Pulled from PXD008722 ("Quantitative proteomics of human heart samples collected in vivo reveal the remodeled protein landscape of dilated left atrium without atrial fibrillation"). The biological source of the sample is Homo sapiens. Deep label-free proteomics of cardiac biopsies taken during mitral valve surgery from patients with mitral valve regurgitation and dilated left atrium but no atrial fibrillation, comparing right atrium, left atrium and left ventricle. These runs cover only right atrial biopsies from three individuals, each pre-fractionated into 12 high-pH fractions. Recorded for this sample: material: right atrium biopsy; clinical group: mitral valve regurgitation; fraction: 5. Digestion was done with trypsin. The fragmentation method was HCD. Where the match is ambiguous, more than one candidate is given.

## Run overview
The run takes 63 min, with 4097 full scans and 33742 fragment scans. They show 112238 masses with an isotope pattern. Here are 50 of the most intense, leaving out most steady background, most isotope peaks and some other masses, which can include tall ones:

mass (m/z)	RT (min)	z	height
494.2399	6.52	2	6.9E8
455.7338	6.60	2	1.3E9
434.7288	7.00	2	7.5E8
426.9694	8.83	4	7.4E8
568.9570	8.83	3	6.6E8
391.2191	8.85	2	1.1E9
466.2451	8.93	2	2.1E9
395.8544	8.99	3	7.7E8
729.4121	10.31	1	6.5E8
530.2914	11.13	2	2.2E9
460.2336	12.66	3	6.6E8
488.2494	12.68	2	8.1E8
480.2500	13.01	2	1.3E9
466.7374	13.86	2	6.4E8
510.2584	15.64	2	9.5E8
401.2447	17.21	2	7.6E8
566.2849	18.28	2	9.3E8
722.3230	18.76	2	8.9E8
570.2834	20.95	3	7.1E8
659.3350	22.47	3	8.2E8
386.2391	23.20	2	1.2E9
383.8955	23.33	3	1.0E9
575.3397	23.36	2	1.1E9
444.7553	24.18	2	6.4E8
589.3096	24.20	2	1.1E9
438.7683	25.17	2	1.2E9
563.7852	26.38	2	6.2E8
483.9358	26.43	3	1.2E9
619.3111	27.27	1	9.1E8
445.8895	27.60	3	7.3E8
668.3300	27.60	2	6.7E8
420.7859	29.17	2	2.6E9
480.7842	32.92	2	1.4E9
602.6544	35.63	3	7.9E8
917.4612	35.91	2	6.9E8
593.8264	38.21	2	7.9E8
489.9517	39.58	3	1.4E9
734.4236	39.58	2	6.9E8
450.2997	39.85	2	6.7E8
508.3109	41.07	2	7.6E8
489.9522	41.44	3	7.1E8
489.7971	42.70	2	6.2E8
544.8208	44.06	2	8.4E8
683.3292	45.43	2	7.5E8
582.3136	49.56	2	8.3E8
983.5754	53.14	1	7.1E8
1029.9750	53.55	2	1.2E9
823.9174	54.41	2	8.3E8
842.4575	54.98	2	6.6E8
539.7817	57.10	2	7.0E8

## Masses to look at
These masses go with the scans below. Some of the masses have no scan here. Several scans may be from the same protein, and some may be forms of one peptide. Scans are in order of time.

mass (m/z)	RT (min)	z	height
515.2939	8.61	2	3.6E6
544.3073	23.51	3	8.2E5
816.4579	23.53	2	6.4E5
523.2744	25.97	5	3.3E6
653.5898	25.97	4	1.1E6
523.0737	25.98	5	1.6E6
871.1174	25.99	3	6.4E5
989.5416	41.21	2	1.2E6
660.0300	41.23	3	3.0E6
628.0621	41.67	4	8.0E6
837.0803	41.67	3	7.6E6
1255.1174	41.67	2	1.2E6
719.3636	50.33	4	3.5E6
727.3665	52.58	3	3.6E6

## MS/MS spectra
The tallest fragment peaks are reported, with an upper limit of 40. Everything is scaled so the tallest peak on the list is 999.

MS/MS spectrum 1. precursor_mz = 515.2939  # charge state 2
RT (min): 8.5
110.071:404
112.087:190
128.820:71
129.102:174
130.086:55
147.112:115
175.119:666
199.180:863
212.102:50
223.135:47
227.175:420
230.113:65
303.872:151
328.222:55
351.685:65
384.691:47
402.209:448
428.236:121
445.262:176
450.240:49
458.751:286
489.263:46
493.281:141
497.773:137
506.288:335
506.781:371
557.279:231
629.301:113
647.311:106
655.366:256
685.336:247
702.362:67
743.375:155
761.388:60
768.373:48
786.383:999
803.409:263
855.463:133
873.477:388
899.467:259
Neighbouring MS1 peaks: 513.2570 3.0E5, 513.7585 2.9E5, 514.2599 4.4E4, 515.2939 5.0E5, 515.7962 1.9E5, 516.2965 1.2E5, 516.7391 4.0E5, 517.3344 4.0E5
Proposed sequence: LLTQENRR (prob. 95%)
From: Glycogen debranching enzyme (AGL, P35573)
Fragment matches:
110.071:404 <none>
112.087:190 <immonium R-NH3>
128.820:71 <none>
129.102:174 <none>
130.086:55 <none>
147.112:115 <none>
175.119:666 <y1+>
199.180:863 <a2+>
212.102:50 <internal-TQ-H2O>
223.135:47 <none>
227.175:420 <b2+>
230.113:65 <internal-TQ>
303.872:151 <none>
328.222:55 <b3+>
351.685:65 <y5++>
384.691:47 <none>
402.209:448 <y6++>
428.236:121 <b7++>
445.262:176 <y3+>
450.240:49 <y7-NH3++>
458.751:286 <y7++>
489.263:46 <none>
493.281:141 <none>
497.773:137 <none>
506.288:335 <precursor-H2O++>
506.781:371 <precursor-NH3++>
557.279:231 <y4-NH3+>
629.301:113 <none>
647.311:106 <none>
655.366:256 <none>
685.336:247 <y5-NH3+>
702.362:67 <y5+>
743.375:155 <none>
761.388:60 <none>
768.373:48 <none>
786.383:999 <y6-NH3+>
803.409:263 <y6+>
855.463:133 <b7+>
873.477:388 <none>
899.467:259 <y7-NH3+>

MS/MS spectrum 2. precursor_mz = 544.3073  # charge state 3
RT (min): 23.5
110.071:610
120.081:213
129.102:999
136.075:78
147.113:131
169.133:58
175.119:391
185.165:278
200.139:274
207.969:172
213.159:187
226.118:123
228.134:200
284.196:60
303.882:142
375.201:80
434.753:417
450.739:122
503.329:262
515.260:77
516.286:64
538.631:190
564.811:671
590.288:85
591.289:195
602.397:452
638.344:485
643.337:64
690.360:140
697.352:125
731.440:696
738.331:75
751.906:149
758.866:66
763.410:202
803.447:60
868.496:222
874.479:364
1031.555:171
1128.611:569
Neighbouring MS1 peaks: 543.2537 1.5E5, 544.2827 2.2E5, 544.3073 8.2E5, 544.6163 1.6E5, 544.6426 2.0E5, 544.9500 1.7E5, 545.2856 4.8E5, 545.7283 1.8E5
Proposed sequence: KNIFPYHEVTVKR (prob. 99%)
From: Glycogen debranching enzyme (AGL, P35573)
Fragment matches:
110.071:610 <immonium H>
120.081:213 <immonium F>
129.102:999 <none>
136.075:78 <immonium Y>
147.113:131 <none>
169.133:58 <none>
175.119:391 <y1+>
185.165:278 <none>
200.139:274 <internal-NI-CO>
207.969:172 <none>
213.159:187 <none>
226.118:123 <b2-NH3+>
228.134:200 <internal-NI>
284.196:60 <none>
303.882:142 <none>
375.201:80 <internal-NIF>
434.753:417 <y7++>
450.739:122 <b7++>
503.329:262 <y4+>
515.260:77 <b8++>
516.286:64 <y8++>
538.631:190 <precursor-NH3+++>
564.811:671 <y9++>
590.288:85 <none>
591.289:195 <none>
602.397:452 <y5+>
638.344:485 <y10++>
643.337:64 <none>
690.360:140 <none>
697.352:125 <none>
731.440:696 <y6+>
738.331:75 <none>
751.906:149 <y12++>
758.866:66 <none>
763.410:202 <b6+>
803.447:60 <none>
868.496:222 <y7+>
874.479:364 <none>
1031.555:171 <y8+>
1128.611:569 <y9+>

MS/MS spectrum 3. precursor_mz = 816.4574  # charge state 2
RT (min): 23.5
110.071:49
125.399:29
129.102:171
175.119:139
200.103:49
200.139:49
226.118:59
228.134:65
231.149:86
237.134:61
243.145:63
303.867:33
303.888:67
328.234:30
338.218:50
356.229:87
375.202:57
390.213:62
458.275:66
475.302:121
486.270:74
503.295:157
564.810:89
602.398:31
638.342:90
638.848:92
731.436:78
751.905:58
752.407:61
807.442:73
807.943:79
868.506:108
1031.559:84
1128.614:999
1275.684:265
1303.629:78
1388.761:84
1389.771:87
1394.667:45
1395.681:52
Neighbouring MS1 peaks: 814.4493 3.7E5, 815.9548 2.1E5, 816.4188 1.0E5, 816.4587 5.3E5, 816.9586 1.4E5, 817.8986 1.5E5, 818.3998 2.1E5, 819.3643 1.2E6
Proposed sequence: KNIFPYHEVTVKR at M+1 (prob. 99%)
From: Glycogen debranching enzyme (AGL, P35573)
Fragment matches:
110.071:49 <immonium H>
125.399:29 <none>
129.102:171 <none>
175.119:139 <y1+>
200.103:49 <none>
200.139:49 <internal-NI-CO>
226.118:59 <b2-NH3+>
228.134:65 <internal-NI>
231.149:86 <none>
237.134:61 <none>
243.145:63 <b2+>
303.867:33 <none>
303.888:67 <none>
328.234:30 <a3+>
338.218:50 <b3-H2O+>
356.229:87 <b3+>
375.202:57 <internal-NIF>
390.213:62 <none>
458.275:66 <none>
475.302:121 <a4+>
486.270:74 <b4-NH3+>
503.295:157 <b4+>
564.810:89 <y9++>
602.398:31 <y5+>
638.342:90 <y10++>
638.848:92 <y10++ isotope>
731.436:78 <y6+>
751.905:58 <y12++>
752.407:61 <y12++ isotope>
807.442:73 <precursor-NH3++>
807.943:79 <precursor-NH3++ isotope>
868.506:108 <y7+>
1031.559:84 <y8+>
1128.614:999 <y9+>
1275.684:265 <y10+>
1303.629:78 <none>
1388.761:84 <y11+>
1389.771:87 <y11+ isotope>
1394.667:45 <none>
1395.681:52 <none>

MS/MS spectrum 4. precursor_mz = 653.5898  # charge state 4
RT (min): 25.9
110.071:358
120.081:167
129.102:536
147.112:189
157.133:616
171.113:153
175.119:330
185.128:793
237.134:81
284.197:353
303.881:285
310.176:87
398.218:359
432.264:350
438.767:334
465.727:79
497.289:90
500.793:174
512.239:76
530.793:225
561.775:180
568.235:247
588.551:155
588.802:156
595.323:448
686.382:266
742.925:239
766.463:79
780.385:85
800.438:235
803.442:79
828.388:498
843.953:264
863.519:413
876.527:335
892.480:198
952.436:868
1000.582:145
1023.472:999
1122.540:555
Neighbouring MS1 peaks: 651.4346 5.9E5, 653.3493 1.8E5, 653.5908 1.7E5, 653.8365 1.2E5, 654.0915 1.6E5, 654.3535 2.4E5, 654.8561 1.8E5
Proposed sequence: LFHVSEDPSDLNEKHPNLVHKR (prob. 99%)
From: Glycogen debranching enzyme (AGL, P35573)
Fragment matches:
110.071:358 <immonium H>
120.081:167 <immonium F>
129.102:536 <none>
147.112:189 <none>
157.133:616 <none>
171.113:153 <none>
175.119:330 <y1+>
185.128:793 <none>
237.134:81 <none>
284.197:353 <none>
303.881:285 <none>
310.176:87 <none>
398.218:359 <b3+>
432.264:350 <y7++>
438.767:334 <none>
465.727:79 <none>
497.289:90 <b4+>
500.793:174 <y8++>
512.239:76 <none>
530.793:225 <none>
561.775:180 <none>
568.235:247 <none>
588.551:155 <y20++++>
588.802:156 <y20++++ isotope>
595.323:448 <y15+++>
686.382:266 <y11++>
742.925:239 <y12++>
766.463:79 <y6+>
780.385:85 <none>
800.438:235 <y13++>
803.442:79 <none>
828.388:498 <b7+>
843.953:264 <y14++>
863.519:413 <y7+>
876.527:335 <none>
892.480:198 <y15++>
952.436:868 <none>
1000.582:145 <y8+>
1023.472:999 <none>
1122.540:555 <none>

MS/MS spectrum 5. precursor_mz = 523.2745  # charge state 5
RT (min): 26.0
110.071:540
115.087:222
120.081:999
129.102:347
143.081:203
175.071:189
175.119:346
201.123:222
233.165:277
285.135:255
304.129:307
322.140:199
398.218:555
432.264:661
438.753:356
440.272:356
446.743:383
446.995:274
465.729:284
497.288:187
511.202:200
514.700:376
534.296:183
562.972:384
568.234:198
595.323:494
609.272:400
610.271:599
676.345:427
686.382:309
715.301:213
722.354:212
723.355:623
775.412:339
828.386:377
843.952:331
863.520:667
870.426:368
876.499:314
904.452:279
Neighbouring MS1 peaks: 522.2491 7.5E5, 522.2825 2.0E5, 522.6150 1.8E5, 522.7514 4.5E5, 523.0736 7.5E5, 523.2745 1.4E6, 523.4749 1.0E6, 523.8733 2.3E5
Proposed sequence: LFHVSEDPSDLNEKHPNLVHKR at M+1 (prob. 90%)
From: Glycogen debranching enzyme (AGL, P35573)
Fragment matches:
110.071:540 <immonium H>
115.087:222 <none>
120.081:999 <immonium F>
129.102:347 <none>
143.081:203 <none>
175.071:189 <none>
175.119:346 <y1+>
201.123:222 <none>
233.165:277 <a2+>
285.135:255 <internal-FH>
304.129:307 <none>
322.140:199 <none>
398.218:555 <b3+>
432.264:661 <y7++>
438.753:356 <none>
440.272:356 <y3+>
446.743:383 <none>
446.995:274 <none>
465.729:284 <none>
497.288:187 <b4+>
511.202:200 <none>
514.700:376 <none>
534.296:183 <none>
562.972:384 <y14+++>
568.234:198 <none>
595.323:494 <y15+++>
609.272:400 <none>
610.271:599 <none>
676.345:427 <none>
686.382:309 <y11++>
715.301:213 <none>
722.354:212 <none>
723.355:623 <none>
775.412:339 <none>
828.386:377 <b7+>
843.952:331 <y14++>
863.520:667 <y7+>
870.426:368 <none>
876.499:314 <none>
904.452:279 <none>

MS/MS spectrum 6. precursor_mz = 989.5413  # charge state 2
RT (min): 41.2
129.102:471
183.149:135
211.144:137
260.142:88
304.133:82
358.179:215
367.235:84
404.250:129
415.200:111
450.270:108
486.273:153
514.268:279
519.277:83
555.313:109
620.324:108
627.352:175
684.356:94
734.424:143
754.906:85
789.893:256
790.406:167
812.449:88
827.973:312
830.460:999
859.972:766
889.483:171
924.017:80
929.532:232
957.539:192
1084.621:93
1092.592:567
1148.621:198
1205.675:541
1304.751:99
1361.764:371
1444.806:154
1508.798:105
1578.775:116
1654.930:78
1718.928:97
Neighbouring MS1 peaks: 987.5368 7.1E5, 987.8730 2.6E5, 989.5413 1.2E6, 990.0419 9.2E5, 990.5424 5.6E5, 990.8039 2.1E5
Proposed sequence: MKPLM[+15.9949]GVIYVPLTDKEK (prob. 99%)
From: Protein-L-isoaspartate(D-aspartate) O-methyltransferase (PCMT1, P22061)
Fragment matches:
129.102:471 <y1-H2O+>
183.149:135 <internal-PL-CO>
211.144:137 <internal-PL>
260.142:88 <b2+>
304.133:82 <internal-M[+15.9949]GV>
358.179:215 <internal-PLM[+15.9949]>
367.235:84 <none>
404.250:129 <y3+>
415.200:111 <internal-PLM[+15.9949]G>
450.270:108 <none>
486.273:153 <internal-KPLM[+15.9949]>
514.268:279 <internal-PLM[+15.9949]GV>
519.277:83 <y4+>
555.313:109 <internal-PLTDK>
620.324:108 <y5+>
627.352:175 <internal-PLM[+15.9949]GVI>
684.356:94 <internal-PLTDKE>
734.424:143 <none>
754.906:85 <y13++>
789.893:256 <none>
790.406:167 <none>
812.449:88 <y7-H2O+>
827.973:312 <y15-CH4SO++>
830.460:999 <y7+>
859.972:766 <y15++>
889.483:171 <none>
924.017:80 <y16++>
929.532:232 <y8+>
957.539:192 <precursor-CH4SO++>
1084.621:93 <b10-CH4SO+>
1092.592:567 <y9+>
1148.621:198 <b10+>
1205.675:541 <y10+>
1304.751:99 <y11+>
1361.764:371 <y12+>
1444.806:154 <y13-CH4SO+>
1508.798:105 <y13+>
1578.775:116 <none>
1654.930:78 <y15-CH4SO+>
1718.928:97 <y15+>

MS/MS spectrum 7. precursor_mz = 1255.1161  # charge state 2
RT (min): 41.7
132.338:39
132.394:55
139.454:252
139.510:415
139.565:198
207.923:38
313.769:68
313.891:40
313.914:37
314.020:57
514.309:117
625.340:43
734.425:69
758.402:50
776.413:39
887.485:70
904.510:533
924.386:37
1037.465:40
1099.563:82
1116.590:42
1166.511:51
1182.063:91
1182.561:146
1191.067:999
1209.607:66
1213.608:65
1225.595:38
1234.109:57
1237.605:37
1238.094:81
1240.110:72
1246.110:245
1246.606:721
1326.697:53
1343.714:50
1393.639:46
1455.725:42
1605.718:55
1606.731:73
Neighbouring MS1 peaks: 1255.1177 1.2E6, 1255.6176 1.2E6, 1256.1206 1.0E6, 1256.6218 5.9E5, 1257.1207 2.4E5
Proposed sequence: SC[+57.0215]YSLANQLELNPDFSRPNRK (prob. 90%)
From: Glycogen debranching enzyme (AGL, P35573)
Fragment matches:
132.338:39 <none>
132.394:55 <none>
139.454:252 <none>
139.510:415 <none>
139.565:198 <none>
207.923:38 <none>
313.769:68 <none>
313.891:40 <none>
313.914:37 <none>
314.020:57 <none>
514.309:117 <y4+>
625.340:43 <none>
734.425:69 <none>
758.402:50 <none>
776.413:39 <none>
887.485:70 <y7-NH3+>
904.510:533 <y7+>
924.386:37 <b8+>
1037.465:40 <b9+>
1099.563:82 <y9-NH3+>
1116.590:42 <y9+>
1166.511:51 <b10+>
1182.063:91 <b20++>
1182.561:146 <b20++ isotope>
1191.067:999 <none>
1209.607:66 <none>
1213.608:65 <y10-NH3+>
1225.595:38 <none>
1234.109:57 <none>
1237.605:37 <none>
1238.094:81 <none>
1240.110:72 <none>
1246.110:245 <precursor-H2O++>
1246.606:721 <precursor-NH3++>
1326.697:53 <y11-NH3+>
1343.714:50 <y11+>
1393.639:46 <b12+>
1455.725:42 <y12-NH3+>
1605.718:55 <b14+>
1606.731:73 <b14+ isotope>

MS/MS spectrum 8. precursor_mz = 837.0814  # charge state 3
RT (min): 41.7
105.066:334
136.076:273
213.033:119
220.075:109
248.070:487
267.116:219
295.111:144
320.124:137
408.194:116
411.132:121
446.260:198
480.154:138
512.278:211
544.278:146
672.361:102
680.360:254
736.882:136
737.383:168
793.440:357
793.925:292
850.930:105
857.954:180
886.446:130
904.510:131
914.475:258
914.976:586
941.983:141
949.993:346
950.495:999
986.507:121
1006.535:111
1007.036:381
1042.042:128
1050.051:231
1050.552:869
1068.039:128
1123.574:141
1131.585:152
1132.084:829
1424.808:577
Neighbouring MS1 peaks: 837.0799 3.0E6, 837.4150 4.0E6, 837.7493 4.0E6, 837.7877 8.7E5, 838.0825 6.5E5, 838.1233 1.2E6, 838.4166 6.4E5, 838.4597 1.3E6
Proposed sequence: SC[+57.0215]YSLANQLELNPDFSRPNRK (prob. 90%)
From: Glycogen debranching enzyme (AGL, P35573)
Fragment matches:
105.066:334 <none>
136.076:273 <immonium Y>
213.033:119 <none>
220.075:109 <a2+>
248.070:487 <b2+>
267.116:219 <none>
295.111:144 <none>
320.124:137 <none>
408.194:116 <none>
411.132:121 <b3+>
446.260:198 <none>
480.154:138 <b4-H2O+>
512.278:211 <none>
544.278:146 <none>
672.361:102 <y11++>
680.360:254 <none>
736.882:136 <y12++>
737.383:168 <y12++ isotope>
793.440:357 <none>
793.925:292 <none>
850.930:105 <none>
857.954:180 <none>
886.446:130 <none>
904.510:131 <y7+>
914.475:258 <y15++>
914.976:586 <none>
941.983:141 <none>
949.993:346 <y16++>
950.495:999 <none>
986.507:121 <none>
1006.535:111 <y17++>
1007.036:381 <none>
1042.042:128 <none>
1050.051:231 <y18++>
1050.552:869 <none>
1068.039:128 <none>
1123.574:141 <none>
1131.585:152 <y19++>
1132.084:829 <none>
1424.808:577 <none>

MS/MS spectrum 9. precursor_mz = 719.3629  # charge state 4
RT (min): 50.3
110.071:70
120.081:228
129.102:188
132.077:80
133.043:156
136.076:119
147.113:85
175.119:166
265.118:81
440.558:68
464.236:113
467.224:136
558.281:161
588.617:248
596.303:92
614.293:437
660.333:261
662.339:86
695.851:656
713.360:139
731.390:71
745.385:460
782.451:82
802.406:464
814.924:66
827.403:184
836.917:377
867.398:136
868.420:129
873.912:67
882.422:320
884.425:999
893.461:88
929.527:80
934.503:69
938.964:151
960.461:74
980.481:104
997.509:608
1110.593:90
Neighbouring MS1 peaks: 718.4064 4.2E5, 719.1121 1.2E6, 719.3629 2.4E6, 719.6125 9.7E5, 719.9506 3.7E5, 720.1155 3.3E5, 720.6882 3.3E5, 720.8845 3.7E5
Proposed sequence: HRLINYHQEQAVNC[+57.0215]LLGNVFYER at M+1 (prob. 99%)
From: Glycogen debranching enzyme (AGL, P35573)
Fragment matches:
110.071:70 <immonium H>
120.081:228 <immonium F>
129.102:188 <none>
132.077:80 <none>
133.043:156 <immonium C(cam)>
136.076:119 <immonium Y>
147.113:85 <none>
175.119:166 <y1+>
265.118:81 <none>
440.558:68 <b10+++>
464.236:113 <b11+++>
467.224:136 <y3+>
558.281:161 <none>
588.617:248 <b14+++>
596.303:92 <b9++>
614.293:437 <y4+>
660.333:261 <b10++>
662.339:86 <none>
695.851:656 <b11++>
713.360:139 <y5+>
731.390:71 <none>
745.385:460 <b12++>
782.451:82 <none>
802.406:464 <b13++>
814.924:66 <none>
827.403:184 <y6+>
836.917:377 <none>
867.398:136 <y7-NH3+>
868.420:129 <none>
873.912:67 <b14-NH3++>
882.422:320 <b14++>
884.425:999 <y7+>
893.461:88 <none>
929.527:80 <none>
934.503:69 <b7+>
938.964:151 <b15++>
960.461:74 <none>
980.481:104 <y8-NH3+>
997.509:608 <y8+>
1110.593:90 <y9+>

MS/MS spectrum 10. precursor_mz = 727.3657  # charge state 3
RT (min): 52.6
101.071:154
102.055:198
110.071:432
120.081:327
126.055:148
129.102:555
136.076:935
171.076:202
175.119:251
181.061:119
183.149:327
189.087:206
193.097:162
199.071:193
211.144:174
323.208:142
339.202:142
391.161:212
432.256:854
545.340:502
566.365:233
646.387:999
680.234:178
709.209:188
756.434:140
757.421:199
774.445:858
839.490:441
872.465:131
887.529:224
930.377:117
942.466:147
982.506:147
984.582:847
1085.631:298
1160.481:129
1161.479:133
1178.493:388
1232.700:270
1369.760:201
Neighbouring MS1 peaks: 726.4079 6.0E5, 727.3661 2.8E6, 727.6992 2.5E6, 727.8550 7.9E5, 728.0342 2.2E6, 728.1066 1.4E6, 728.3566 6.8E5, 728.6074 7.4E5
Proposed sequence: ESGYNM[+15.9949]IHFTPLQTLGLSR (prob. 99%)
From: Glycogen debranching enzyme (AGL, P35573)
Fragment matches:
101.071:154 <immonium Q>
102.055:198 <a1+>
110.071:432 <immonium H>
120.081:327 <immonium F>
126.055:148 <none>
129.102:555 <none>
136.076:935 <immonium Y>
171.076:202 <none>
175.119:251 <y1+>
181.061:119 <none>
183.149:327 <internal-PL-CO>
189.087:206 <a2+>
193.097:162 <none>
199.071:193 <b2-H2O+>
211.144:174 <internal-PL>
323.208:142 <none>
339.202:142 <internal-PLQ>
391.161:212 <none>
432.256:854 <y4+>
545.340:502 <y5+>
566.365:233 <none>
646.387:999 <y6+>
680.234:178 <b6-H2O+>
709.209:188 <none>
756.434:140 <y7-H2O+>
757.421:199 <y7-NH3+>
774.445:858 <y7+>
839.490:441 <none>
872.465:131 <y15++>
887.529:224 <y8+>
930.377:117 <b8-H2O+>
942.466:147 <none>
982.506:147 <y17++>
984.582:847 <y9+>
1085.631:298 <y10+>
1160.481:129 <none>
1161.479:133 <none>
1178.493:388 <b10-H2O+>
1232.700:270 <y11+>
1369.760:201 <y12+>

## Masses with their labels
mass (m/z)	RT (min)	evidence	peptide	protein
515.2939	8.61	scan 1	LLTQENRR	AGL
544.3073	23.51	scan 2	KNIFPYHEVTVKR	AGL
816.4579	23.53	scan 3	KNIFPYHEVTVKR at M+1	AGL
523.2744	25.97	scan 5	LFHVSEDPSDLNEKHPNLVHKR at M+1	AGL
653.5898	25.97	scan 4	LFHVSEDPSDLNEKHPNLVHKR	AGL
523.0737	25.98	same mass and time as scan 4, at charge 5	LFHVSEDPSDLNEKHPNLVHKR	AGL
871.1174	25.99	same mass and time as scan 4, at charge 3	LFHVSEDPSDLNEKHPNLVHKR	AGL
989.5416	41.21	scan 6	MKPLM[+15.9949]GVIYVPLTDKEK	PCMT1
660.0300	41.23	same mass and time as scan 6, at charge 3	MKPLM[+15.9949]GVIYVPLTDKEK	PCMT1
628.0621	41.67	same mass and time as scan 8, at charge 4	SC[+57.0215]YSLANQLELNPDFSRPNRK	AGL
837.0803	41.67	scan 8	SC[+57.0215]YSLANQLELNPDFSRPNRK	AGL
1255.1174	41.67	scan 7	SC[+57.0215]YSLANQLELNPDFSRPNRK	AGL
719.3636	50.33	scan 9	HRLINYHQEQAVNC[+57.0215]LLGNVFYER at M+1	AGL
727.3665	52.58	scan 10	ESGYNM[+15.9949]IHFTPLQTLGLSR	AGL

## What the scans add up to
- Scans 1, 2, 3, 4, 5, 7, 8, 9 and 10: 6 peptides of Glycogen debranching enzyme (AGL, P35573). These scans cover residues 152-191, 316-323, 386-408, 1303-1315 and 1338-1359 of its 1532 residues.